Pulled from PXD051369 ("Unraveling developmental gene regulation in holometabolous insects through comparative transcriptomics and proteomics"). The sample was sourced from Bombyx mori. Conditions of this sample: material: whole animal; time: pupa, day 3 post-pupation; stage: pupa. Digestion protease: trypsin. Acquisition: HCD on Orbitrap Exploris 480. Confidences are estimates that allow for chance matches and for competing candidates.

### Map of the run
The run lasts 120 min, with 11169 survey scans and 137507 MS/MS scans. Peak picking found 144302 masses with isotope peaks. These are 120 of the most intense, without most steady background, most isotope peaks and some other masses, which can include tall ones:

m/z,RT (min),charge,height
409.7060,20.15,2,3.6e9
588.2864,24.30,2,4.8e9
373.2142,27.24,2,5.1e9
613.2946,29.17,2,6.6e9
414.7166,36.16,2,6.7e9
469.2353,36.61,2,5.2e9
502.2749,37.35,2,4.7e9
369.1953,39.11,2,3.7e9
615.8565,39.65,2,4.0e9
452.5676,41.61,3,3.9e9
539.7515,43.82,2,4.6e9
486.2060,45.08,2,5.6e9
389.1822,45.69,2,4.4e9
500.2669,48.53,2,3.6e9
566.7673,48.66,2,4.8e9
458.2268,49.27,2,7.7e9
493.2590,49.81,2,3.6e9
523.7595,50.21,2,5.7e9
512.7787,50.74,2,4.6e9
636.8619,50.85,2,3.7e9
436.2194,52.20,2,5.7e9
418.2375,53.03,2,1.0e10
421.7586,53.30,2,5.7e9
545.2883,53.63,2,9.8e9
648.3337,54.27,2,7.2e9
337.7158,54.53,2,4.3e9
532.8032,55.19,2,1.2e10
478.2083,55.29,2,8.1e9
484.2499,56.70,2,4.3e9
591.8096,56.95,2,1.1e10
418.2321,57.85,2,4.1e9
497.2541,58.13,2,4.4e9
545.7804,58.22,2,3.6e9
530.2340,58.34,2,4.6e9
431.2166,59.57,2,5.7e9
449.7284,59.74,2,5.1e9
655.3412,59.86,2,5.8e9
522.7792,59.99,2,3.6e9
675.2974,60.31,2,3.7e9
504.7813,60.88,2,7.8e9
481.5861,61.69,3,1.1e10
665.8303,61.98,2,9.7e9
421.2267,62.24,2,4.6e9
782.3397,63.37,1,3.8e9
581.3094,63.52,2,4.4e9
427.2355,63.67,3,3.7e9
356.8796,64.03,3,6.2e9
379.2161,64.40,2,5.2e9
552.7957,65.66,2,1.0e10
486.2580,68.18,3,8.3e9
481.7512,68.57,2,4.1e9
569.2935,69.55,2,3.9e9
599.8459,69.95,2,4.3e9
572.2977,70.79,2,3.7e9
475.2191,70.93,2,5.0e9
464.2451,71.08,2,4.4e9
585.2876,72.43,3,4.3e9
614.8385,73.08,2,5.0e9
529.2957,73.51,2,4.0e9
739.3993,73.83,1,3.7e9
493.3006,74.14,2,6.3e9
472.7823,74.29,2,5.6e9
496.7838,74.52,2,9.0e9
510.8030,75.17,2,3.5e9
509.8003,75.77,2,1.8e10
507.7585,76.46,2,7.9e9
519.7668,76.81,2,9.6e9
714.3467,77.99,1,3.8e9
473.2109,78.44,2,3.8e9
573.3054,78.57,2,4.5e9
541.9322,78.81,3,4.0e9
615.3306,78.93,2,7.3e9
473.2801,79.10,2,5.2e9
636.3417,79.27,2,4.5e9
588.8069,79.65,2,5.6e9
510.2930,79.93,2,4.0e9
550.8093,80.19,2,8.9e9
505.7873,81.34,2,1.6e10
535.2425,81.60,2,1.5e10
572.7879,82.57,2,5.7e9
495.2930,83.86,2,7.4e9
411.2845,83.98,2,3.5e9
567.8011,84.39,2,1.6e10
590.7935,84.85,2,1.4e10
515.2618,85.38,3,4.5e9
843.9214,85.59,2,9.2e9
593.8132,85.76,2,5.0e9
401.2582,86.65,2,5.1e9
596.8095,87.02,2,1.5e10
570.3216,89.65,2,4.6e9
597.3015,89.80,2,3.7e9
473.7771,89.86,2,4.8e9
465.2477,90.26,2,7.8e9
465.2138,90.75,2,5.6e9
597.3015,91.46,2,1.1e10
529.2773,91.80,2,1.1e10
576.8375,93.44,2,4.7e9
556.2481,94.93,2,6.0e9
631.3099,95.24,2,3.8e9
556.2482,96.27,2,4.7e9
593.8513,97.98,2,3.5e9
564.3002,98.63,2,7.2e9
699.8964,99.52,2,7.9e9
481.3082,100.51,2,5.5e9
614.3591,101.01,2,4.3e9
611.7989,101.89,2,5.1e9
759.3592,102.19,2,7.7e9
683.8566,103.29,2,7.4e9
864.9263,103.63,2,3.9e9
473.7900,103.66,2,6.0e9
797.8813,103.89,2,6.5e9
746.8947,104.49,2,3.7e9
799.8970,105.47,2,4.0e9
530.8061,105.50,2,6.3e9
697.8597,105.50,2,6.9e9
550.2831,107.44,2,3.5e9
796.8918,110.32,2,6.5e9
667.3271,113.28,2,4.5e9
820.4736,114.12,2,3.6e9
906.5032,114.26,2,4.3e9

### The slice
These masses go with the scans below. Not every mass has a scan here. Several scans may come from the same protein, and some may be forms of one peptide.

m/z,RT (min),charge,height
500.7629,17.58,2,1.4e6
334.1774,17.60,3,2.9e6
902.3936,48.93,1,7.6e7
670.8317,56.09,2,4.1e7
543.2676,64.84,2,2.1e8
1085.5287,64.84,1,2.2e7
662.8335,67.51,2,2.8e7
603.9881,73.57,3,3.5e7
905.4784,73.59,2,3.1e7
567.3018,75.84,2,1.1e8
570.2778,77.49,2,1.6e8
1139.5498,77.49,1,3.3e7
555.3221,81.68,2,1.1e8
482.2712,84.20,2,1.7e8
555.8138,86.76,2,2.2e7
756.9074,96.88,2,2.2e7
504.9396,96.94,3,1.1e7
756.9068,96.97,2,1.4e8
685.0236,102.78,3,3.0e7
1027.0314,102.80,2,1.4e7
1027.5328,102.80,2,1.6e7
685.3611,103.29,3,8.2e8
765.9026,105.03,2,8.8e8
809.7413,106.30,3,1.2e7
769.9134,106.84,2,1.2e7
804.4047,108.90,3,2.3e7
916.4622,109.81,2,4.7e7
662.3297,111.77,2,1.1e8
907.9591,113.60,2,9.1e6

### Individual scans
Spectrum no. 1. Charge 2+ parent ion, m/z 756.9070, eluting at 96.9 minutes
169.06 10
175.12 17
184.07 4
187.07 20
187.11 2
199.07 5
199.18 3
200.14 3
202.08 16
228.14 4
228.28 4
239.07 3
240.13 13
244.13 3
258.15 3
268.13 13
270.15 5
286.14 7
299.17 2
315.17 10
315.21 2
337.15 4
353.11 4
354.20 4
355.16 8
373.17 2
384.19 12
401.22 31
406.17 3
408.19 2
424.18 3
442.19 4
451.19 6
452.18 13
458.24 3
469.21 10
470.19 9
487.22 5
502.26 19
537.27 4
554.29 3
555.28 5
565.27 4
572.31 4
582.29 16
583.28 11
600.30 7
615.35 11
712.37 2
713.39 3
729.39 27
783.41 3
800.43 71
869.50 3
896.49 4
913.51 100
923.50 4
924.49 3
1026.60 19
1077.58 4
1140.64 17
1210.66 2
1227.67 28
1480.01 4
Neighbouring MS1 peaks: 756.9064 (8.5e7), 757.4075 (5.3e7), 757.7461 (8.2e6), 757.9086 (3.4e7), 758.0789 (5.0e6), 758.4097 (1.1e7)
Fragment ions:
- b(2)-H2O, 169.06
- y(1), 175.12
- int(SN-H2O), 184.07
- b(2), 187.07
- int(VS), 187.11
- int(NI-CO), 200.14
- int(SN), 202.08
- int(NI), 228.14
- int(GVS), 244.13
- a(3), 258.15
- b(3)-H2O, 268.13
- b(3), 286.14
- int(IAN), 299.17
- int(SNI), 315.17
- b(4)-H2O, 355.16
- b(4), 373.17
- y(3)-NH3, 384.19
- y(3), 401.22
- b(5)-H2O, 469.21
- b(5)-NH3, 470.19
- b(5), 487.22
- y(4), 502.26
- a(6), 572.31
- b(6)-H2O, 582.29
- b(6)-NH3, 583.28
- b(6), 600.30
- y(5), 615.35
- y(6)-NH3, 712.37
- b(7), 713.39
- y(6), 729.39
- y(7)-NH3, 783.41
- y(7), 800.43
- y(8)-NH3, 896.49
- y(8), 913.51
- y(9), 1026.60
- y(10), 1140.64
- y(11)-NH3, 1210.66
- y(11), 1227.67
Peptide: EGVSNIIANLTPER (confidence 0.99)
Protein: Serpin domain-containing protein (100126553, A0A8R2G9D2)

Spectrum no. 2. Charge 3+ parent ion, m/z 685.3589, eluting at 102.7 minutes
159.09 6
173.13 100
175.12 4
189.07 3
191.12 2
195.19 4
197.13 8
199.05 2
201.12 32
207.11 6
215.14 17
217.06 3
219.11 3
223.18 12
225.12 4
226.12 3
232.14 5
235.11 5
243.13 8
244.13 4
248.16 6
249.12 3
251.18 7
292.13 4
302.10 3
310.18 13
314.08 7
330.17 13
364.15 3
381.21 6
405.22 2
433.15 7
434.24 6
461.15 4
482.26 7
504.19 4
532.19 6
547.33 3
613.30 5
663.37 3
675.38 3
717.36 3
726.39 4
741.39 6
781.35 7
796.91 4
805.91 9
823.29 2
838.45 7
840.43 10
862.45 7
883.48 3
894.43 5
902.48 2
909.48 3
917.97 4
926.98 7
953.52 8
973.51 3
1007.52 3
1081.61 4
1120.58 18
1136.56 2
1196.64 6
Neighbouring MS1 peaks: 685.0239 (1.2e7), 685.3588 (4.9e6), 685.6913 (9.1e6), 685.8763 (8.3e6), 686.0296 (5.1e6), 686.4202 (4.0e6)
Fragment ions:
- a(2), 173.13
- b(2), 201.12
- int(AY-CO), 207.11
- int(LE-CO), 215.14
- int(LE-H2O), 225.12
- int(AY), 235.11
- int(LE), 243.13
- int(DK), 244.13
- int(EDG), 302.10
- y(2), 310.18
- b(3), 330.17
- y(3), 381.21
- y(4), 482.26
- y(5), 613.30
- y(6), 726.39
- y(13)++, 741.39
- y(14)-H2O++, 796.91
- y(14)++, 805.91
- y(7), 840.43
- y(15)++, 862.45
- y(16)-H2O++, 917.97
- y(16)++, 926.98
- y(8), 953.52
- y(9), 1081.61
- y(10), 1196.64
Peptide: SLEIEDGLDKINLMTAYK picked at isotope +1 (confidence 0.99)
Protein: Serpin domain-containing protein (100126553, A0A8R2G9D2)

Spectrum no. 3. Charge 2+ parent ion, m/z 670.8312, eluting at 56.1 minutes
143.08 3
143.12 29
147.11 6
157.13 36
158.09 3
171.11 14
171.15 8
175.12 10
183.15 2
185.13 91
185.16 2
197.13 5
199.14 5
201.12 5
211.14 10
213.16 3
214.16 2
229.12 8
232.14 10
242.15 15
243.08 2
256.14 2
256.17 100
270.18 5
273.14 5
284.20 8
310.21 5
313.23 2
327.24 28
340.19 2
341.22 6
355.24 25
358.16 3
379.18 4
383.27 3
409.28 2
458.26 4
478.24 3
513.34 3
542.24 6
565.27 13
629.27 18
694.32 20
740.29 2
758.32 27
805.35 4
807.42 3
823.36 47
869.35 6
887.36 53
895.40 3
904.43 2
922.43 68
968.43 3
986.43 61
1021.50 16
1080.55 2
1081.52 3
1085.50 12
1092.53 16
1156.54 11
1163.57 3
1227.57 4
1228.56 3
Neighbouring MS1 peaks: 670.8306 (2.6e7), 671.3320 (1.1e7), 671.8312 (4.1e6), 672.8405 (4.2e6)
Fragment ions:
- int(AA), 143.08
- int(AV-CO), 143.12
- a(2), 157.13
- y(1)-NH3, 158.09
- int(AV), 171.11
- int(VV-CO), 171.15
- y(1), 175.12
- b(2), 185.13
- int(VV), 199.14
- int(VE-CO), 201.12
- int(VE), 229.12
- y(2), 232.14
- int(AAV), 242.15
- b(3), 256.17
- int(AVV), 270.18
- a(4), 327.24
- b(4), 355.24
- int(VEE), 358.16
- y(3), 379.18
- y(4)-CH4SO, 478.24
- y(4), 542.24
- y(5)-CH4SO, 565.27
- y(5), 629.27
- y(6)-CH4SO, 694.32
- y(6), 758.32
- y(7)-CH4SO, 823.36
- y(7)-H2O, 869.35
- y(7), 887.36
- y(8)-CH4SO, 922.43
- y(8)-H2O, 968.43
- y(8), 986.43
- y(9)-CH4SO, 1021.50
- y(9), 1085.50
- y(10)-CH4SO, 1092.53
- y(10), 1156.54
- y(11)-CH4SO, 1163.57
- y(11), 1227.57
Peptide: LAAVVEESYM(+15.99)GR (confidence 0.99)
Protein: Serpin domain-containing protein (100126553, A0A8R2G9D2)

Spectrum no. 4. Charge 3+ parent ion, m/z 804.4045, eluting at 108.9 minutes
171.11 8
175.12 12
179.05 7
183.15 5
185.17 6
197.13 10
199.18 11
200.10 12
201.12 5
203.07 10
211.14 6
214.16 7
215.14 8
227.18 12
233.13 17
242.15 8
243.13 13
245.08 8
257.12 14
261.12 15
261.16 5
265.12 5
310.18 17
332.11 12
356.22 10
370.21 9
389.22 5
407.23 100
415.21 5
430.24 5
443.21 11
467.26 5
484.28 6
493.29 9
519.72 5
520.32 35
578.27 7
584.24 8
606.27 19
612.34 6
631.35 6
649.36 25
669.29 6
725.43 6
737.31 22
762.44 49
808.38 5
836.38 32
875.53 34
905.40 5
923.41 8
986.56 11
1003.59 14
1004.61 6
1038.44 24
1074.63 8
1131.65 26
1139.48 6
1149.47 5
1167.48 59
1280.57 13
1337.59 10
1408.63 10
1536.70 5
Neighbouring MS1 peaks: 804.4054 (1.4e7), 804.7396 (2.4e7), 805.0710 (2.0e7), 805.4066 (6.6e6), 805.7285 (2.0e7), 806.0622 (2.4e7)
Fragment ions:
- int(LG), 171.11
- int(LP-CO), 183.15
- int(IL-CO), 199.18
- int(AQ), 200.10
- int(SD), 203.07
- int(LP), 211.14
- int(QI-CO), 214.16
- int(EL-CO), 215.14
- int(IL), 227.18
- int(PY-CO), 233.13
- int(QI), 242.15
- int(EL), 243.13
- int(DE), 245.08
- int(GAQ), 257.12
- int(PY), 261.12
- y(2), 310.18
- int(SDE), 332.11
- int(ILE), 356.22
- int(LGAQ), 370.21
- y(3)-H2O, 389.22
- y(3), 407.23
- a(4), 415.21
- b(4), 443.21
- y(8)-H2O++, 493.29
- b(9)++, 519.72
- y(4), 520.32
- a(5), 578.27
- b(10)++, 584.24
- b(5), 606.27
- y(5)-H2O, 631.35
- y(5), 649.36
- b(12)++, 669.29
- b(6), 737.31
- y(6), 762.44
- a(7), 808.38
- b(7), 836.38
- y(7), 875.53
- b(8)-H2O, 905.40
- b(8), 923.41
- y(8)-NH3, 986.56
- y(8), 1003.59
- b(9), 1038.44
- y(9), 1074.63
- y(10), 1131.65
- a(10), 1139.48
- b(10)-H2O, 1149.47
- b(10), 1167.48
- b(11), 1280.57
- b(12), 1337.59
- b(13), 1408.63
- b(14), 1536.70
Peptide: GTFHYMVSDELGAQILELPYK (confidence 0.99)
Protein: Serpin domain-containing protein (100126553, A0A8R2G9D2)

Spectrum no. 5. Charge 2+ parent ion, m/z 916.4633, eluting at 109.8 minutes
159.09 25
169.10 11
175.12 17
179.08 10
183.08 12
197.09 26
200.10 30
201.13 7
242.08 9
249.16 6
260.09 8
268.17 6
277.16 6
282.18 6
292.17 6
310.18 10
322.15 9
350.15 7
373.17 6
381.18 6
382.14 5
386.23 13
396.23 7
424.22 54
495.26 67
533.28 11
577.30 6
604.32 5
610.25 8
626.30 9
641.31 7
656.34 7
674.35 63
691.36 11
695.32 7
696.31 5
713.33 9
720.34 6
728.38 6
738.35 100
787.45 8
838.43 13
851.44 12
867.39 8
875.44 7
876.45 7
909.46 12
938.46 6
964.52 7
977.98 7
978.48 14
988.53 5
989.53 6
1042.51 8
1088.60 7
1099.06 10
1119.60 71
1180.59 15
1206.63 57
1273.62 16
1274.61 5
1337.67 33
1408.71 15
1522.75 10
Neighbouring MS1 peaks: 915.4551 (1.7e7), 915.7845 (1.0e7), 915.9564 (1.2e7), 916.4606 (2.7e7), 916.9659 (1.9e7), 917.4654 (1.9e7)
Fragment ions:
- b(3)-H2O, 242.08
- b(3), 260.09
- b(4), 373.17
- y(3), 381.18
- y(5)-CH4SO, 577.30
- y(5), 641.31
- y(6)-CH4SO, 674.35
- y(6)-H2O, 720.34
- y(6), 738.35
- y(7), 851.44
- b(8), 867.39
- y(8), 964.52
Peptide: GSDISMYILLPPYSM(+15.99)K picked at isotope +1 (confidence 0.80)
Protein: Serpin domain-containing protein (100126553, A0A8R2G9D2), if the peptide is right

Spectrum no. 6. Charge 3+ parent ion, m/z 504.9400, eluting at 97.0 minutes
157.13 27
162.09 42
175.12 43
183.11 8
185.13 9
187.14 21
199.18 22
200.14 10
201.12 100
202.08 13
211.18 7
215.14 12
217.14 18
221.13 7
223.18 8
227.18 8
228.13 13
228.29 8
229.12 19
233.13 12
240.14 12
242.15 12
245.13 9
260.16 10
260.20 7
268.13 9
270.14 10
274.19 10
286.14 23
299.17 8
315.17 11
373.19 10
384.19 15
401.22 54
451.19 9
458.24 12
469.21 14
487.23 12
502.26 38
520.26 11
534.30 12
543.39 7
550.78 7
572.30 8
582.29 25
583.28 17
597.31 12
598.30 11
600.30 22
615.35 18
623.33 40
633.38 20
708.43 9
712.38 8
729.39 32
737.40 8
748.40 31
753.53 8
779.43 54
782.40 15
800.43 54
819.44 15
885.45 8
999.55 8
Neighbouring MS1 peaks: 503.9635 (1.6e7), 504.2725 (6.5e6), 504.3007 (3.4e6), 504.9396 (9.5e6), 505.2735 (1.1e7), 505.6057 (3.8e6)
Same neutral mass as scan 1, in a different charge state and at about the same time. The peaks in common include scan 1's b(3), b(6), y(1), y(3), y(4), y(5), y(6) and y(7).
Fragment ions:
- y(1), 175.12
- b(3)-H2O, 268.13
- b(3), 286.14
- y(5)-H2O++, 299.17
- int(SNI), 315.17
- y(3)-NH3, 384.19
- y(3), 401.22
- b(5)-H2O, 469.21
- y(4), 502.26
- a(6), 572.30
- b(6)-H2O, 582.29
- b(6), 600.30
- y(5), 615.35
- y(6), 729.39
- y(7), 800.43
Peptide: EGVSNIIANLTPER (confidence 0.99)
Protein: Serpin domain-containing protein (100126553, A0A8R2G9D2)

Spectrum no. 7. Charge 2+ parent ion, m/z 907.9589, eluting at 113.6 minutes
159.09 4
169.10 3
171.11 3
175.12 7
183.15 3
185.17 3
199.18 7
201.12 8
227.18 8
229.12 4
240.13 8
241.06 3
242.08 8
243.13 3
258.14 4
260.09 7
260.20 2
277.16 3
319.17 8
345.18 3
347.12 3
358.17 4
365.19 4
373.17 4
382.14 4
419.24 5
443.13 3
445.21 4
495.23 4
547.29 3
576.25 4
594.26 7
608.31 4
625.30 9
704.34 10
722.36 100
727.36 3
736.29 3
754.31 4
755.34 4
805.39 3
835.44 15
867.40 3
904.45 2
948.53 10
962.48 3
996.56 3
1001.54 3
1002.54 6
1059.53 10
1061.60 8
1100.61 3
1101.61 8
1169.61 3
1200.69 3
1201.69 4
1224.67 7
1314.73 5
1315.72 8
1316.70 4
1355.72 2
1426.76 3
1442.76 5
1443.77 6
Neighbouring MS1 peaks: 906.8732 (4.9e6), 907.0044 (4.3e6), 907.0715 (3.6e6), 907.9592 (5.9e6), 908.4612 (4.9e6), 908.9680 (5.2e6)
Fragment ions:
- int(IL-CO), 199.18
- int(IS), 201.12
- int(IL), 227.18
- int(DI), 229.12
- b(3)-H2O, 242.08
- b(3), 260.09
- int(YI), 277.16
- a(4), 345.18
- y(3), 365.19
- b(4), 373.17
- int(SMY), 382.14
- int(PPYS), 445.21
- int(ISMY), 495.23
- int(PPYSM), 576.25
- y(5), 625.30
- y(6)-H2O, 704.34
- y(6), 722.36
- b(7)-H2O, 736.29
- b(7), 754.31
- y(7), 835.44
- b(8), 867.40
- y(8), 948.53
- y(9), 1061.60
- y(10), 1224.67
- y(11), 1355.72
- y(12), 1442.76
- y(12) isotope, 1443.77
Peptide: GSDISMYILLPPYSMK (confidence 0.99)
Protein: Serpin domain-containing protein (100126553, A0A8R2G9D2)
Apparently also in the isolation window: GSIIQNVVNNLIIDGSR [z=2] - y(1) 175.12, b(3) 258.14, y(3) 319.17, y(5) 547.29, y(9) 1001.54, y(10) 1100.61

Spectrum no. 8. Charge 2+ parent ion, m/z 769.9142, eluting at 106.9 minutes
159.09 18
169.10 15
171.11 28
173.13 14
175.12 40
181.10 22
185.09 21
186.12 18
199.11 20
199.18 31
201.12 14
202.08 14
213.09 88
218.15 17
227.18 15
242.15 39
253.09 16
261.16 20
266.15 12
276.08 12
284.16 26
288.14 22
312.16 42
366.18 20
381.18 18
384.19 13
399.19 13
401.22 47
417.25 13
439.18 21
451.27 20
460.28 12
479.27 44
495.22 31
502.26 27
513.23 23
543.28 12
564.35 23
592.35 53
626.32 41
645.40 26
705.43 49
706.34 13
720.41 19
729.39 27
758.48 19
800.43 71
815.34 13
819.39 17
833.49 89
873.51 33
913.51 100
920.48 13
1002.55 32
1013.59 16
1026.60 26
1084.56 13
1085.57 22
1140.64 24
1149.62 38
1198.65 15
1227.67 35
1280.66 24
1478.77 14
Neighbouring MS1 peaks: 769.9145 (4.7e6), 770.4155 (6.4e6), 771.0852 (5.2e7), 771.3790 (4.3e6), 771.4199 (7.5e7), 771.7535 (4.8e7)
Against scan 1, this peptide measures about 26.01 Da heavier. Shared peaks include scan 1's y(3), y(4), y(6), y(7), y(8), y(9), y(10) and y(11). Shifted by that mass: scan 1's b(2) to 213.09, b(3) to 312.16, b(4) to 399.19, b(5) to 513.23, b(6) to 626.32.
Fragment ions:
- int(TP-CO), 171.11
- y(1), 175.12
- int(TP-H2O), 181.10
- a(2), 185.09
- int(TP), 199.11
- int(II-CO), 199.18
- int(SN), 202.08
- b(2), 213.09
- int(II), 227.18
- a(3), 284.16
- b(3), 312.16
- b(4)-H2O, 381.18
- y(3)-NH3, 384.19
- b(4), 399.19
- y(3), 401.22
- b(5)-H2O, 495.22
- y(4), 502.26
- b(5), 513.23
- b(6), 626.32
- y(6), 729.39
- y(7), 800.43
- y(8), 913.51
- y(9), 1026.60
- y(10), 1140.64
- y(11), 1227.67
Peptide: (+26.02)-EGVSNIIANLTPER (confidence 0.90)
Protein: Serpin domain-containing protein (100126553, A0A8R2G9D2)

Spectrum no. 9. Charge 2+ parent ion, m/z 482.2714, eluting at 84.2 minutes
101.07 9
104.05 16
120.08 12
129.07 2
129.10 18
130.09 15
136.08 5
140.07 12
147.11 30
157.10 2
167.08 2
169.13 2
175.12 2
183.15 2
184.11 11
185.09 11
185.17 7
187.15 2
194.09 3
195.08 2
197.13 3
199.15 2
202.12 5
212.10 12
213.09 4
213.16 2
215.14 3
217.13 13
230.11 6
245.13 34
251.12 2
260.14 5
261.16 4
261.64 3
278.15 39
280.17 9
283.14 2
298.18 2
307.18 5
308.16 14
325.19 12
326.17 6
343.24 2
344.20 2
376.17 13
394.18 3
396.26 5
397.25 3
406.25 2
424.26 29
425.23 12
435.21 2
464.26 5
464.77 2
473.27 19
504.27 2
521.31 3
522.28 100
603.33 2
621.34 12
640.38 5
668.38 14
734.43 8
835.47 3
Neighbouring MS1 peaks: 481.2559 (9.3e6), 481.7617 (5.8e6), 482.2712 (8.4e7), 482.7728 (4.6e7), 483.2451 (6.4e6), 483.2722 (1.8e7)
Fragment ions:
- a(1), 101.07
- imm(M), 104.05
- imm(F), 120.08
- y(1)-H2O, 129.10
- y(1)-NH3, 130.09
- y(1), 147.11
- int(VP-CO), 169.13
- int(LV-CO), 185.17
- int(TL-CO), 187.15
- int(VP), 197.13
- a(2), 202.12
- b(2)-H2O, 212.10
- b(2)-NH3, 213.09
- int(LV), 213.16
- int(TL), 215.14
- int(PF-CO), 217.13
- b(2), 230.11
- int(PF), 245.13
- y(2)-H2O, 260.14
- y(4)++, 261.64
- y(2), 278.15
- b(3)-H2O, 325.19
- b(3)-NH3, 326.17
- int(VPF), 344.20
- int(PFM), 376.17
- b(4)-H2O, 424.26
- y(3), 425.23
- precursor-H2O++, 473.27
- y(4)-H2O, 504.27
- b(5)-H2O, 521.31
- y(4), 522.28
- y(5), 621.34
- b(6)-H2O, 668.38
- y(6), 734.43
- y(7), 835.47
Peptide: QTLVPFMK (confidence 0.99)
Protein: Serpin domain-containing protein (100126553, A0A8R2G9D2)

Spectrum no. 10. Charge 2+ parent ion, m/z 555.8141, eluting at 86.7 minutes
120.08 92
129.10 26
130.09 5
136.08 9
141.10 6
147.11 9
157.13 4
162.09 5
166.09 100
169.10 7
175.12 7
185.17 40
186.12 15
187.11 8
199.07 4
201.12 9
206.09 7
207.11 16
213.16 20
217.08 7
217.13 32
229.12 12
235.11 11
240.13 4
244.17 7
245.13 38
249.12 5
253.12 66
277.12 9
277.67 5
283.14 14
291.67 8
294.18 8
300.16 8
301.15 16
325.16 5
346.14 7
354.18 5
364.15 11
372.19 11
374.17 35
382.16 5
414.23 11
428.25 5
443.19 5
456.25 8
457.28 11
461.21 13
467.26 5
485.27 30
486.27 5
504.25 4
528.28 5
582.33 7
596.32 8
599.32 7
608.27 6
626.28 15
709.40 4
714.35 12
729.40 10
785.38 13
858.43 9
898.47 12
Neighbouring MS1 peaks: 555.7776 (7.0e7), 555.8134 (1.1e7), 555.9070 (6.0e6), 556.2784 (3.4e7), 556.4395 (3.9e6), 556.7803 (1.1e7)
Fragment ions:
- imm(F), 120.08
- y(1)-H2O, 129.10
- y(1)-NH3, 130.09
- imm(Y), 136.08
- y(1), 147.11
- a(2), 185.17
- b(2), 213.16
- y(2), 294.18
- int(LAN(+0.98)), 300.16
- y(4), 528.28
- y(5), 599.32
- y(6), 714.35
- y(7), 785.38
- y(8), 898.47
Peptide: LVLAN(+0.98)AAYFK (confidence 0.98)
Protein: Serpin domain-containing protein (100126553, A0A8R2G9D2)

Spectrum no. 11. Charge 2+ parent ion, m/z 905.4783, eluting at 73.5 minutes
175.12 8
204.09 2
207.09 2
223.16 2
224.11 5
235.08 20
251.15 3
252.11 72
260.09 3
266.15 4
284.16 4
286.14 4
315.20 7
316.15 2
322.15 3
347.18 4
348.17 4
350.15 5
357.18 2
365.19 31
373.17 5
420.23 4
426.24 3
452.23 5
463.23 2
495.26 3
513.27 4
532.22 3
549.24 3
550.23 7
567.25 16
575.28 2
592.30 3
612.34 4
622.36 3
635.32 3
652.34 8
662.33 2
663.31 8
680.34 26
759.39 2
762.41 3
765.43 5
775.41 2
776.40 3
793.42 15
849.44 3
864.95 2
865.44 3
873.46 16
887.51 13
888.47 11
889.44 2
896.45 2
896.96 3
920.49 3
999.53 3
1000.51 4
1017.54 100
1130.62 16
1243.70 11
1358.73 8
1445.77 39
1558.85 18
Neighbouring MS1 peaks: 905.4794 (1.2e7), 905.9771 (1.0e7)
Fragment ions:
- y(1), 175.12
- int(HI-CO), 223.16
- a(2), 224.11
- b(2)-NH3, 235.08
- int(HI), 251.15
- b(2), 252.11
- int(ISD), 316.15
- b(3)-H2O, 347.18
- b(3)-NH3, 348.17
- b(3), 365.19
- int(PASGI), 426.24
- b(4), 452.23
- int(PASGIS), 513.27
- b(5)-H2O, 549.24
- b(5)-NH3, 550.23
- b(5), 567.25
- y(5)-NH3, 575.28
- y(5), 592.30
- y(12)++, 622.36
- a(6), 652.34
- b(6)-H2O, 662.33
- b(6)-NH3, 663.31
- b(6), 680.34
- b(15)-NH3++, 759.39
- y(7), 762.41
- a(7), 765.43
- b(7)-H2O, 775.41
- b(7)-NH3, 776.40
- b(7), 793.42
- y(8), 849.44
- y(9), 920.49
- y(10)-H2O, 999.53
- y(10)-NH3, 1000.51
- y(10), 1017.54
- y(11), 1130.62
- y(12), 1243.70
- y(13), 1358.73
- y(14), 1445.77
- y(15), 1558.85
Peptide: NHISDLIPASGISQTTR (confidence 0.99)
Protein: Serpin domain-containing protein (100126553, A0A8R2G9D2)

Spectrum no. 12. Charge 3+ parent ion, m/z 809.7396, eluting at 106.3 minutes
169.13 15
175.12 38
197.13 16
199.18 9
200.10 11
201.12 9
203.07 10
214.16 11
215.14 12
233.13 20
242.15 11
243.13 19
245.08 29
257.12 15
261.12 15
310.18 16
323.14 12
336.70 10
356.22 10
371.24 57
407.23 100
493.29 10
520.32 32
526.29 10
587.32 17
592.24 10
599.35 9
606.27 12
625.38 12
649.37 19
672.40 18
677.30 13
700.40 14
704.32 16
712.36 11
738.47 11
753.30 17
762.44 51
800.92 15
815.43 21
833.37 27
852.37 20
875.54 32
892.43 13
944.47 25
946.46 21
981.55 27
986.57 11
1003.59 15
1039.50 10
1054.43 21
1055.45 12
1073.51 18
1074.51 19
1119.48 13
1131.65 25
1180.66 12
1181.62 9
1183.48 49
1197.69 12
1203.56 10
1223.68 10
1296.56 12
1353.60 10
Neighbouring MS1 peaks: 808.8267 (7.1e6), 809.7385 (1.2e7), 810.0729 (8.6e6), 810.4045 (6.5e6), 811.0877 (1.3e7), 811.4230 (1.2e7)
Relative to scan 4, this peptide measures about 16.01 Da heavier. Recurring here: that scan's b(5), y(2), y(3), y(4), y(6), y(8) and y(10). Moved by the same mass, divided by the ion's charge: that scan's b(6) to 753.30, b(7) to 852.37, b(9) to 1054.43, b(10) to 1183.48, b(10)++ to 592.24.
Fragment ions:
- int(LGA), 242.15
- int(GAQ), 257.12
- y(2), 310.18
- int(ILE), 356.22
- y(3), 407.23
- y(8)-H2O++, 493.29
- y(4), 520.32
- b(10)++, 592.24
- b(5), 606.27
- b(12)++, 677.30
- b(6), 753.30
- y(6), 762.44
- b(7), 852.37
- y(8)-NH3, 986.57
- y(8), 1003.59
- b(9), 1054.43
- b(10)-CH4SO, 1119.48
- y(10), 1131.65
- b(10), 1183.48
- b(11), 1296.56
Peptide: GTFHYM(+15.99)VSDELGAQILELPYK (confidence 0.99)
Protein: Serpin domain-containing protein (100126553, A0A8R2G9D2)

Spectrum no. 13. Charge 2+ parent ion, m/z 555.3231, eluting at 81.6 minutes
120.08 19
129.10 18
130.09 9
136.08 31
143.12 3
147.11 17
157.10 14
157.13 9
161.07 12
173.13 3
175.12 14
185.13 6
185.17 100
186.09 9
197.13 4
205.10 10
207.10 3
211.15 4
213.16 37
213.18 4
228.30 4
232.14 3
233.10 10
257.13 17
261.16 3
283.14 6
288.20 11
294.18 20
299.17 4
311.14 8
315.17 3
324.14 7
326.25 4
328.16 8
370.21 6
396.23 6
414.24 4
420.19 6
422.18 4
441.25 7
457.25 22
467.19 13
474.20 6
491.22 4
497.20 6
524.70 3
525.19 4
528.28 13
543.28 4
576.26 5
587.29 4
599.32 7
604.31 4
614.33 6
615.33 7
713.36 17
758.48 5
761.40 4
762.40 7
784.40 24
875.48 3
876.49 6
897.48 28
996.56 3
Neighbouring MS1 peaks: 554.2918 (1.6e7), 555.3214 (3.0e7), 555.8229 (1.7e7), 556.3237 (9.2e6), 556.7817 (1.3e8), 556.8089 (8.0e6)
Compared with scan 10, this peptide measures about 0.98 Da lighter. Recurring here: that scan's b(2), y(1), y(2), y(4) and y(5). Moved by the same mass: that scan's y(6) to 713.36, y(7) to 784.40, y(8) to 897.48.
Fragment ions:
- imm(F), 120.08
- y(1)-H2O, 129.10
- y(1)-NH3, 130.09
- imm(Y), 136.08
- y(1), 147.11
- int(LA-CO), 157.13
- int(LA), 185.13
- a(2), 185.17
- int(AN), 186.09
- b(2), 213.16
- int(ANA), 257.13
- int(YF-CO), 283.14
- y(2), 294.18
- int(LAN), 299.17
- int(YF), 311.14
- b(3), 326.25
- int(ANAA), 328.16
- int(LANA), 370.21
- int(NAAY), 420.19
- y(3), 457.25
- y(4), 528.28
- y(5), 599.32
- y(6), 713.36
- y(7), 784.40
- y(8), 897.48
- y(9), 996.56
Peptide: LVLANAAYFK (confidence 0.99)
Protein: Serpin domain-containing protein (100126553, A0A8R2G9D2)

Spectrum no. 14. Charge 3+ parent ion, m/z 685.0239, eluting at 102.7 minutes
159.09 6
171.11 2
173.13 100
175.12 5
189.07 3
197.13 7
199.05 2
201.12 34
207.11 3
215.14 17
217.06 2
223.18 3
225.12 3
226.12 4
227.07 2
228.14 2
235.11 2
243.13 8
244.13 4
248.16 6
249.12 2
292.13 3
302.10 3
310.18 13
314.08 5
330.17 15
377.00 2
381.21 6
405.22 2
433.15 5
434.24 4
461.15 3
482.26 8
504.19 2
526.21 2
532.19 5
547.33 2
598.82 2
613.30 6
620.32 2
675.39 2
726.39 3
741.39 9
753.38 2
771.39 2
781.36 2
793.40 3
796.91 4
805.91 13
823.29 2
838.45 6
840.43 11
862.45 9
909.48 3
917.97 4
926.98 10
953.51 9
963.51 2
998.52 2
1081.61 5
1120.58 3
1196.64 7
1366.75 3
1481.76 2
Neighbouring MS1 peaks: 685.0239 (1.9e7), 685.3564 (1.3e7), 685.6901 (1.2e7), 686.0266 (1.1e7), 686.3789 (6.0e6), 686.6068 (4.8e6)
Fragment ions:
- int(GL), 171.11
- a(2), 173.13
- b(2), 201.12
- int(AY-CO), 207.11
- int(LE-CO), 215.14
- int(LE-H2O), 225.12
- int(IN), 228.14
- int(AY), 235.11
- int(LE), 243.13
- int(DK), 244.13
- int(EDG), 302.10
- y(2), 310.18
- b(3), 330.17
- y(3), 381.21
- y(4), 482.26
- y(10)++, 598.82
- y(5), 613.30
- y(6), 726.39
- y(13)++, 741.39
- y(14)-H2O++, 796.91
- y(14)++, 805.91
- y(7), 840.43
- y(15)++, 862.45
- y(16)-H2O++, 917.97
- y(16)++, 926.98
- y(8), 953.51
- y(9), 1081.61
- y(10), 1196.64
- y(12), 1366.75
- y(13), 1481.76
Peptide: SLEIEDGLDKINLMTAYK (confidence 0.99)
Protein: Serpin domain-containing protein (100126553, A0A8R2G9D2)

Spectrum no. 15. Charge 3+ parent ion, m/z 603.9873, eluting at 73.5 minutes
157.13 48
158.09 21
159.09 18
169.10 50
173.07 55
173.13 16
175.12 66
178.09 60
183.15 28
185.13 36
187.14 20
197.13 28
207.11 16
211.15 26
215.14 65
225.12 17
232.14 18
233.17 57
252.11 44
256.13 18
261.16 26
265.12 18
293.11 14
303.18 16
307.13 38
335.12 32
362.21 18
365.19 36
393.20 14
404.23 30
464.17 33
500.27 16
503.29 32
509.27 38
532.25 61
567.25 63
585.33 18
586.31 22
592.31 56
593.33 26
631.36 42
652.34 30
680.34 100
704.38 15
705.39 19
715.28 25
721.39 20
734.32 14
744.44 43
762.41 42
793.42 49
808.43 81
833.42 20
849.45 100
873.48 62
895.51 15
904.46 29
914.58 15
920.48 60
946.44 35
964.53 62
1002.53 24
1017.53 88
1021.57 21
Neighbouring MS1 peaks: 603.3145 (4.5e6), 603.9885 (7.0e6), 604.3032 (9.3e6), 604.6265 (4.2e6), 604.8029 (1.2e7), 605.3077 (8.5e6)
The same neutral mass as scan 11, in a different charge state and at about the same time. The peaks in common include scan 11's b(6), b(7), y(1), y(5), y(7), y(8), y(9) and y(10).
Fragment ions:
- y(1)-NH3, 158.09
- y(1), 175.12
- b(2), 252.11
- int(PAS), 256.13
- b(3), 365.19
- y(10)-H2O++, 500.27
- y(10)++, 509.27
- b(5), 567.25
- y(5), 592.31
- a(6), 652.34
- b(6), 680.34
- y(6), 705.39
- y(7), 762.41
- b(7), 793.42
- y(8), 849.45
- y(9), 920.48
- y(10), 1017.53
Peptide: NHISDLIPASGISQTTR (confidence 0.99)
Protein: Serpin domain-containing protein (100126553, A0A8R2G9D2)

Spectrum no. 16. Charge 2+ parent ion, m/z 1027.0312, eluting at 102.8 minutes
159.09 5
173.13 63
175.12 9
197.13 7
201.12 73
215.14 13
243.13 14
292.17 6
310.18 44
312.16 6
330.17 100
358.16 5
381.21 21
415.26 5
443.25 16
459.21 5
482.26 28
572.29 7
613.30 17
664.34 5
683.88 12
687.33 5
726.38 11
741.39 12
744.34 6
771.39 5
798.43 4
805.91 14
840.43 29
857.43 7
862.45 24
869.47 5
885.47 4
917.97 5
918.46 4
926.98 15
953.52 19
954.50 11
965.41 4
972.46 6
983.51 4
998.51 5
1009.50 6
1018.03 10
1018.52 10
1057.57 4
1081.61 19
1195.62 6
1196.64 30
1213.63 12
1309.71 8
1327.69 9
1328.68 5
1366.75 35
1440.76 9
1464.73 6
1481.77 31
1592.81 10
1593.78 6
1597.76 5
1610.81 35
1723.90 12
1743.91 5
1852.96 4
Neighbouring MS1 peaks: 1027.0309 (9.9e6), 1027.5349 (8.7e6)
Same neutral mass as scan 14, in a different charge state and at about the same time. Shared peaks include that scan's y(9), y(10), y(12), y(13), y(13)++, y(14)++, y(15)++ and y(16)++.
Fragment ions:
- a(2), 173.13
- b(2), 201.12
- int(LE-CO), 215.14
- int(LE), 243.13
- y(2)-H2O, 292.17
- y(2), 310.18
- b(3)-H2O, 312.16
- b(3), 330.17
- int(IED), 358.16
- y(3), 381.21
- a(4), 415.26
- b(4), 443.25
- y(4), 482.26
- b(5), 572.29
- y(5), 613.30
- b(12)++, 664.34
- y(12)++, 683.88
- b(6), 687.33
- y(6), 726.38
- y(13)++, 741.39
- b(7), 744.34
- y(14)++, 805.91
- y(7), 840.43
- b(8), 857.43
- y(15)++, 862.45
- y(16)-H2O++, 917.97
- y(16)-NH3++, 918.46
- y(16)++, 926.98
- y(8), 953.52
- b(9), 972.46
- y(17)++, 983.51
- precursor-H2O++, 1018.03
- precursor-NH3++, 1018.52
- y(9), 1081.61
- b(11)-H2O, 1195.62
- y(10), 1196.64
- b(11), 1213.63
- y(11), 1309.71
- b(12), 1327.69
- y(12), 1366.75
- b(13), 1440.76
- y(13)-NH3, 1464.73
- y(13), 1481.77
- y(14)-H2O, 1592.81
- y(14)-NH3, 1593.78
- y(14), 1610.81
- y(15), 1723.90
- b(16), 1743.91
Peptide: SLEIEDGLDKINLMTAYK (confidence 0.99)
Protein: Serpin domain-containing protein (100126553, A0A8R2G9D2)

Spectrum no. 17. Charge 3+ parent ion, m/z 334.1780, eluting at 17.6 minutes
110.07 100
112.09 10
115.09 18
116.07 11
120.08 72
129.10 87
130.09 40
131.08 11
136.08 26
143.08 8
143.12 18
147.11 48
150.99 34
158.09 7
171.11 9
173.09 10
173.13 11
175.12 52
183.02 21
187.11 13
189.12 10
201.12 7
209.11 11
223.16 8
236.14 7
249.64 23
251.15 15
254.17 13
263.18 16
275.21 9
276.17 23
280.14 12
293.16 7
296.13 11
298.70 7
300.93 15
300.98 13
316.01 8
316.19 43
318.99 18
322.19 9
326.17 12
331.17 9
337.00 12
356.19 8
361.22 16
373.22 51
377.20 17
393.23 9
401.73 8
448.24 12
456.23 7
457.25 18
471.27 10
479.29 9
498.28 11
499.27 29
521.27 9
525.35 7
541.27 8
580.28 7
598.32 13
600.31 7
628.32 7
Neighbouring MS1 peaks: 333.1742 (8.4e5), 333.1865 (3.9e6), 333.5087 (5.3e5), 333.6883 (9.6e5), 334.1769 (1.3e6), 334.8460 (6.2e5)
Fragment ions:
- imm(R-NH3), 112.09
- y(1)-NH3, 158.09
- y(1), 175.12
- y(3)++, 187.11
- y(2), 276.17
- b(3), 331.17
- y(3)-NH3, 356.19
- y(3), 373.22
- y(8)-H2O++, 448.24
- y(8)++, 457.25
- a(5), 471.27
- b(5), 499.27
Peptide: SSRPAEPTR (confidence 0.99)
Protein: Serpin domain-containing protein (100126553, A0A8R2G9D2)

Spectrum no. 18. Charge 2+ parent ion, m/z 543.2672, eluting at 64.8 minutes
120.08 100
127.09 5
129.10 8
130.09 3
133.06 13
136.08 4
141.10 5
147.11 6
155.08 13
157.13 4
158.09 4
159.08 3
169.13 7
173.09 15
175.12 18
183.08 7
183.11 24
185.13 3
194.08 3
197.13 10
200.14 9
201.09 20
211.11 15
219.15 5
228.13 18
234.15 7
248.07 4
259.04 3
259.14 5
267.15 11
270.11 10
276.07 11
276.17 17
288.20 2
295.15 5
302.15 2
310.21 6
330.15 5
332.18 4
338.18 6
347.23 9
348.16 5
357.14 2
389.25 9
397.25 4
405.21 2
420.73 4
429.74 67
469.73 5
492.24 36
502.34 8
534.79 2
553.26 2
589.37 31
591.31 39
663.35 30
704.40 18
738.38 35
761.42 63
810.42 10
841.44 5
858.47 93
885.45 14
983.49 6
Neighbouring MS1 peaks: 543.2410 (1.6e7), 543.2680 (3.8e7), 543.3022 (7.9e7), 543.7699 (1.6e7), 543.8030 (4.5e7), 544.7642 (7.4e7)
Fragment ions:
- imm(F), 120.08
- y(1)-NH3, 158.09
- a(2), 173.09
- y(1), 175.12
- b(2)-H2O, 183.08
- b(2), 201.09
- y(2)-NH3, 259.14
- y(2), 276.17
- b(3)-H2O, 330.15
- b(3), 348.16
- y(3), 405.21
- y(4), 492.24
- y(5), 591.31
- y(6), 738.38
- y(7), 885.45
Peptide: EAFFVSETR (confidence 0.99)
Protein: Serpin domain-containing protein (100126553, A0A8R2G9D2)
Apparently also in the isolation window: LNPGDSLTLR [z=2] - b(2) 228.13, y(2) 288.20, y(3) 389.25, y(4) 502.34, y(5) 589.37, y(6) 704.40, y(7) 761.42, y(8) 858.47

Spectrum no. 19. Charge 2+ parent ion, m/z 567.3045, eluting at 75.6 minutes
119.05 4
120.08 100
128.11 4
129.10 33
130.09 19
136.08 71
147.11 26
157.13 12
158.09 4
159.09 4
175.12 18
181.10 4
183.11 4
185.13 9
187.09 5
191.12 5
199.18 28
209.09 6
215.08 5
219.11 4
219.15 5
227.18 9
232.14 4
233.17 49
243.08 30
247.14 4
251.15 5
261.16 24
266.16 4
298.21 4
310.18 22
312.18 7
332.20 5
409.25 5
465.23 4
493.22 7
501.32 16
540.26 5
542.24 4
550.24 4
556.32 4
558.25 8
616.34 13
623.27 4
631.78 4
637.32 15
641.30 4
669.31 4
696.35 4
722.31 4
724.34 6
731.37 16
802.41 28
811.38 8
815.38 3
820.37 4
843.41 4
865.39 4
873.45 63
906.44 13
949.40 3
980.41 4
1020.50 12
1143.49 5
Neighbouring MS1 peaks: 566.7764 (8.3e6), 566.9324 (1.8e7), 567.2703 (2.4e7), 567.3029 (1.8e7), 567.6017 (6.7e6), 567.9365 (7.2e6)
Fragment ions:
- imm(F), 120.08
- y(1)-NH3, 158.09
- y(1), 175.12
- int(FA-CO), 191.12
- int(FA), 219.11
- a(2), 233.17
- b(2), 261.16
- b(3), 332.20
- y(4), 501.32
- y(5), 616.34
- y(6), 731.37
- y(7), 802.41
- y(8), 873.45
- y(9), 1020.50
Peptide: LFAADDLNVR (confidence 0.99)
Protein: Serpin domain-containing protein (100126553, A0A8R2G9D2)

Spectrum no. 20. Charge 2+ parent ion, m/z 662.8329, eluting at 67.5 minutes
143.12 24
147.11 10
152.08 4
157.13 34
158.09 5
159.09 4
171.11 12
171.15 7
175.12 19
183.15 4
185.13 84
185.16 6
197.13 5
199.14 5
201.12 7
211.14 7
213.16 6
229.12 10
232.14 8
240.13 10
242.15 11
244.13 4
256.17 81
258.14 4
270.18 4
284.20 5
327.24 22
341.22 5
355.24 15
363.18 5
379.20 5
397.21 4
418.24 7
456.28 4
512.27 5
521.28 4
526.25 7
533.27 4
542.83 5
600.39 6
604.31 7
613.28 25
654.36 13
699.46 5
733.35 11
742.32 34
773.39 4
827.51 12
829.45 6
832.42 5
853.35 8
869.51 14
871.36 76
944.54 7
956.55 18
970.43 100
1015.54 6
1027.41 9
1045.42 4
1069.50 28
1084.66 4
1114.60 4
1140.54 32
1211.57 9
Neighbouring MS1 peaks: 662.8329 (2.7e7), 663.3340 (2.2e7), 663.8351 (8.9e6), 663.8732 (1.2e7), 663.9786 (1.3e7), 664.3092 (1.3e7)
Compared with scan 3, this peptide measures about 16.00 Da lighter. Recurring here: scan 3's b(2), b(3), b(4), y(1) and y(2). Shifted by that mass: that scan's y(3) to 363.18, y(4) to 526.25, y(5) to 613.28, y(6) to 742.32, y(7) to 871.36.
Fragment ions:
- int(AV-CO), 143.12
- a(2), 157.13
- y(1)-NH3, 158.09
- int(AV), 171.11
- int(VV-CO), 171.15
- y(1), 175.12
- b(2), 185.13
- int(VV), 199.14
- int(VE-CO), 201.12
- int(VE), 229.12
- y(2), 232.14
- int(AAV), 242.15
- b(3), 256.17
- int(AVV), 270.18
- a(4), 327.24
- int(AAVV), 341.22
- b(4), 355.24
- y(3), 363.18
- y(4), 526.25
- y(5), 613.28
- y(6), 742.32
- y(7)-H2O, 853.35
- y(7), 871.36
- y(8), 970.43
- y(9), 1069.50
- y(10), 1140.54
- y(11), 1211.57
Peptide: LAAVVEESYMGR (confidence 0.99)
Protein: Serpin domain-containing protein (100126553, A0A8R2G9D2)

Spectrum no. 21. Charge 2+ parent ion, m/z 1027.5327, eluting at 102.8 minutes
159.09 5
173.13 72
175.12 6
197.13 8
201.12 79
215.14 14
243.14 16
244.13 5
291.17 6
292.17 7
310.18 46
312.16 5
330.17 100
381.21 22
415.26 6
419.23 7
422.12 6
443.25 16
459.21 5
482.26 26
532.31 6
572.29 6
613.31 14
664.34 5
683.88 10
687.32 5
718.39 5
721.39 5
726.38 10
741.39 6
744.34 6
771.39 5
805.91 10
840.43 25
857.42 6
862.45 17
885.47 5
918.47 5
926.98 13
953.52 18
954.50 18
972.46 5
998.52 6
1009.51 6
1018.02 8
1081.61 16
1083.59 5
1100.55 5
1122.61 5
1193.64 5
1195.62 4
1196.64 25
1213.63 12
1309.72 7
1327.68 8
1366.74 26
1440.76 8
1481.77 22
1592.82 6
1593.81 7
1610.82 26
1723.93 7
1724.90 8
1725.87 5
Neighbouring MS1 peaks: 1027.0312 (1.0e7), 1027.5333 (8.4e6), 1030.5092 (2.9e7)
Fragment ions:
- a(2), 173.13
- b(2), 201.12
- int(LE-CO), 215.14
- int(LE), 243.14
- int(DK), 244.13
- y(2)-H2O, 292.17
- y(2), 310.18
- b(3)-H2O, 312.16
- b(3), 330.17
- y(3), 381.21
- a(4), 415.26
- b(4), 443.25
- y(4), 482.26
- y(9)-H2O++, 532.31
- b(5), 572.29
- y(5), 613.31
- b(12)++, 664.34
- y(12)++, 683.88
- b(6), 687.32
- y(6), 726.38
- y(13)++, 741.39
- b(7), 744.34
- y(14)++, 805.91
- y(7), 840.43
- b(8), 857.42
- y(15)++, 862.45
- y(16)-NH3++, 918.47
- y(16)++, 926.98
- y(8), 953.52
- b(9), 972.46
- precursor-H2O++, 1018.02
- y(9), 1081.61
- b(10), 1100.55
- b(11)-H2O, 1195.62
- y(10), 1196.64
- b(11), 1213.63
- y(11), 1309.72
- b(12), 1327.68
- y(12), 1366.74
- b(13), 1440.76
- y(13), 1481.77
- y(14)-H2O, 1592.82
- y(14)-NH3, 1593.81
- y(14), 1610.82
- b(16)-H2O, 1725.87
Peptide: SLEIEDGLDKINLMTAYK picked at isotope +1 (confidence 0.99)
Protein: Serpin domain-containing protein (100126553, A0A8R2G9D2)

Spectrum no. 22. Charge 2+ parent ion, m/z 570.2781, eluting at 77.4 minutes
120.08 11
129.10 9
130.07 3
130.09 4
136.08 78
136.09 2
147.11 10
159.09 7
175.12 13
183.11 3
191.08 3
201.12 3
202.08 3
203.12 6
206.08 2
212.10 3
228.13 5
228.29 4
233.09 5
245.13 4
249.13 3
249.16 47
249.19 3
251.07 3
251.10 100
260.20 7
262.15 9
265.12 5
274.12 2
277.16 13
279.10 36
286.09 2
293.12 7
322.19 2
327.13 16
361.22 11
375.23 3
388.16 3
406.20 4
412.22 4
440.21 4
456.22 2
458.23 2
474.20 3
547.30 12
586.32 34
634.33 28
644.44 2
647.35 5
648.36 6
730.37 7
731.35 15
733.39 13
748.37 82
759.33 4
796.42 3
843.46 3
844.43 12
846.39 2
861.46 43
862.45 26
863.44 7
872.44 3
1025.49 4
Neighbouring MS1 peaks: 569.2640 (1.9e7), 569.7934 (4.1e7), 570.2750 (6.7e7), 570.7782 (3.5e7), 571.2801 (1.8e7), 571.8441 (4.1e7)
Fragment ions:
- imm(Y), 136.08
- imm(W), 159.09
- y(1), 175.12
- int(NS), 202.08
- int(IN), 228.13
- y(2)-NH3, 245.13
- a(2), 251.10
- y(2), 262.15
- int(SW), 274.12
- b(2), 279.10
- y(3), 361.22
- int(NSW), 388.16
- y(4), 547.30
- y(5), 634.33
- y(6)-H2O, 730.37
- y(6)-NH3, 731.35
- y(6), 748.37
- y(7)-NH3, 844.43
- y(7), 861.46
Peptide: DYINSWVSR (confidence 0.99)
Protein: Serpin domain-containing protein (100126553, A0A8R2G9D2)
Apparently also in the isolation window: LYEFPNDLK [z=2] - y(1) 147.11, y(2) 260.20, b(2) 277.16, y(3) 375.23, b(3) 406.20, y(5) 586.32, y(6) 733.39

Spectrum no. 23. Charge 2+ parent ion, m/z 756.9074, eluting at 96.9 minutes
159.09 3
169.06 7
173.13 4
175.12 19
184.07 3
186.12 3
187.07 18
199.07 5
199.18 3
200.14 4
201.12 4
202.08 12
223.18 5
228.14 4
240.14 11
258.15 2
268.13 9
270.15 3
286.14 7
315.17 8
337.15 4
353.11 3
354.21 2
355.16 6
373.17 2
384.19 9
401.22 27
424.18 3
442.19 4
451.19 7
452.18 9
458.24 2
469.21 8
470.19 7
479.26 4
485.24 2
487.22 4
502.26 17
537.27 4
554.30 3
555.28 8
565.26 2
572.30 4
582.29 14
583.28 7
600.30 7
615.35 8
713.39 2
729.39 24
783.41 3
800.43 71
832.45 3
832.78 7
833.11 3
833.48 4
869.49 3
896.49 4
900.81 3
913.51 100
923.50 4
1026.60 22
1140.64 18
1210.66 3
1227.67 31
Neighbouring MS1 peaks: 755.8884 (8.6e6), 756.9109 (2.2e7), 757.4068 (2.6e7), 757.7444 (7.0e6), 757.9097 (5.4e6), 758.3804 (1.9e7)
Same precursor as scan 1 and at about the same time. Recurring here: scan 1's y(4), y(5), y(6), y(7), y(8), y(9), y(10) and y(11).
Fragment ions:
- b(2)-H2O, 169.06
- y(1), 175.12
- int(SN-H2O), 184.07
- b(2), 187.07
- int(NI-CO), 200.14
- int(SN), 202.08
- int(NI), 228.14
- a(3), 258.15
- b(3)-H2O, 268.13
- b(3), 286.14
- int(SNI), 315.17
- b(4)-H2O, 355.16
- b(4), 373.17
- y(3)-NH3, 384.19
- y(3), 401.22
- b(5)-H2O, 469.21
- b(5)-NH3, 470.19
- y(4)-NH3, 485.24
- b(5), 487.22
- y(4), 502.26
- a(6), 572.30
- b(6)-H2O, 582.29
- b(6)-NH3, 583.28
- b(6), 600.30
- y(5), 615.35
- b(7), 713.39
- y(6), 729.39
- y(7)-NH3, 783.41
- y(7), 800.43
- y(8)-NH3, 896.49
- y(8), 913.51
- y(9), 1026.60
- y(10), 1140.64
- y(11)-NH3, 1210.66
- y(11), 1227.67
Peptide: EGVSNIIANLTPER (confidence 0.99)
Protein: Serpin domain-containing protein (100126553, A0A8R2G9D2)

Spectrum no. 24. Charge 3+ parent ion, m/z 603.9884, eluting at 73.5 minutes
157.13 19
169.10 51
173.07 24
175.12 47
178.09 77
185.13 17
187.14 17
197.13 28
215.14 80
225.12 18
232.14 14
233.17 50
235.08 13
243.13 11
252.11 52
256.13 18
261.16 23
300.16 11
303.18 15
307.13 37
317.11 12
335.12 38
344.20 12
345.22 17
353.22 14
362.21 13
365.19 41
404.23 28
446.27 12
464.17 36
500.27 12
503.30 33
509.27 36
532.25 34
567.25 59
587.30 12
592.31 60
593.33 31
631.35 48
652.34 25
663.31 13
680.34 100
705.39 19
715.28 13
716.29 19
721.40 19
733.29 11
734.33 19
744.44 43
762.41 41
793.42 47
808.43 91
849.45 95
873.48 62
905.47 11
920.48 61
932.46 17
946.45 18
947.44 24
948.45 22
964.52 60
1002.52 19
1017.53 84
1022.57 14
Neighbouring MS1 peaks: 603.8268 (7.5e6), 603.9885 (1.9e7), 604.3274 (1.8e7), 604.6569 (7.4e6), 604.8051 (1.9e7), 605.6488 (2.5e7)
Same neutral mass as scan 11, at another charge and at about the same time. Recurring here: that scan's b(6), b(7), y(1), y(5), y(7), y(8), y(9) and y(10).
Fragment ions:
- y(1), 175.12
- b(2)-NH3, 235.08
- b(2), 252.11
- int(PAS), 256.13
- b(3), 365.19
- y(10)-H2O++, 500.27
- y(10)++, 509.27
- b(5), 567.25
- y(5), 592.31
- a(6), 652.34
- b(6)-NH3, 663.31
- b(6), 680.34
- y(6), 705.39
- y(7), 762.41
- b(7), 793.42
- y(8), 849.45
- y(9), 920.48
- y(10), 1017.53
Peptide: NHISDLIPASGISQTTR (confidence 0.99)
Protein: Serpin domain-containing protein (100126553, A0A8R2G9D2)

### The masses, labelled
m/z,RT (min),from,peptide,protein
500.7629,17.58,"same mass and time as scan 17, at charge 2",SSRPAEPTR,Serpin domain-containing protein (A0A8R2G9D2)
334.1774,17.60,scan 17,SSRPAEPTR,Serpin domain-containing protein (A0A8R2G9D2)
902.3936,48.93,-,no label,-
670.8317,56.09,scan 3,LAAVVEESYM(+15.99)GR,Serpin domain-containing protein (A0A8R2G9D2)
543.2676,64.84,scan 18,EAFFVSETR,Serpin domain-containing protein (A0A8R2G9D2)
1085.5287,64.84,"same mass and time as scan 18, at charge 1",EAFFVSETR,Serpin domain-containing protein (A0A8R2G9D2)
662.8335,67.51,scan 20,LAAVVEESYMGR,Serpin domain-containing protein (A0A8R2G9D2)
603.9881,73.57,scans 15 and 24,NHISDLIPASGISQTTR,Serpin domain-containing protein (A0A8R2G9D2)
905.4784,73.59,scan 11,NHISDLIPASGISQTTR,Serpin domain-containing protein (A0A8R2G9D2)
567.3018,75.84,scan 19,LFAADDLNVR,Serpin domain-containing protein (A0A8R2G9D2)
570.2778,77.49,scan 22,DYINSWVSR,Serpin domain-containing protein (A0A8R2G9D2)
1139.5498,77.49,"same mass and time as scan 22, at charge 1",DYINSWVSR,Serpin domain-containing protein (A0A8R2G9D2)
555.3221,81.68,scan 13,LVLANAAYFK,Serpin domain-containing protein (A0A8R2G9D2)
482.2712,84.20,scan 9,QTLVPFMK,Serpin domain-containing protein (A0A8R2G9D2)
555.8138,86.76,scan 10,LVLAN(+0.98)AAYFK,Serpin domain-containing protein (A0A8R2G9D2)
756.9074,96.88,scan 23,EGVSNIIANLTPER,Serpin domain-containing protein (A0A8R2G9D2)
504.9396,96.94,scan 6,EGVSNIIANLTPER,Serpin domain-containing protein (A0A8R2G9D2)
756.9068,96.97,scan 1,EGVSNIIANLTPER,Serpin domain-containing protein (A0A8R2G9D2)
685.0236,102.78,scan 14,SLEIEDGLDKINLMTAYK,Serpin domain-containing protein (A0A8R2G9D2)
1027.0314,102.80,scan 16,SLEIEDGLDKINLMTAYK,Serpin domain-containing protein (A0A8R2G9D2)
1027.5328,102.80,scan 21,SLEIEDGLDKINLMTAYK picked at isotope +1,Serpin domain-containing protein (A0A8R2G9D2)
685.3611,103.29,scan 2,SLEIEDGLDKINLMTAYK picked at isotope +1,Serpin domain-containing protein (A0A8R2G9D2)
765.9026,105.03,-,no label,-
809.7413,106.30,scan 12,GTFHYM(+15.99)VSDELGAQILELPYK,Serpin domain-containing protein (A0A8R2G9D2)
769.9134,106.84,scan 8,(+26.02)-EGVSNIIANLTPER,Serpin domain-containing protein (A0A8R2G9D2)
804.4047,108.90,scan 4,GTFHYMVSDELGAQILELPYK,Serpin domain-containing protein (A0A8R2G9D2)
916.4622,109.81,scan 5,GSDISMYILLPPYSM(+15.99)K picked at isotope +1 (uncertain),"Serpin domain-containing protein (A0A8R2G9D2), if the peptide is right"
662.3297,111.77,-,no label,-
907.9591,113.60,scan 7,GSDISMYILLPPYSMK,Serpin domain-containing protein (A0A8R2G9D2)

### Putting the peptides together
- Scans 1, 2, 3, 4, 6, 7, 8, 9, 10, 11, 12, 13, 14, 15, 16, 17, 18, 19, 20, 21, 22, 23 and 24: 12 peptides of Serpin domain-containing protein (100126553, A0A8R2G9D2). These scans cover residues 90-107, 130-139, 164-172, 176-202, 217-233, 236-298 and 374-382 of its 413 residues. Scan 5 may belong here too.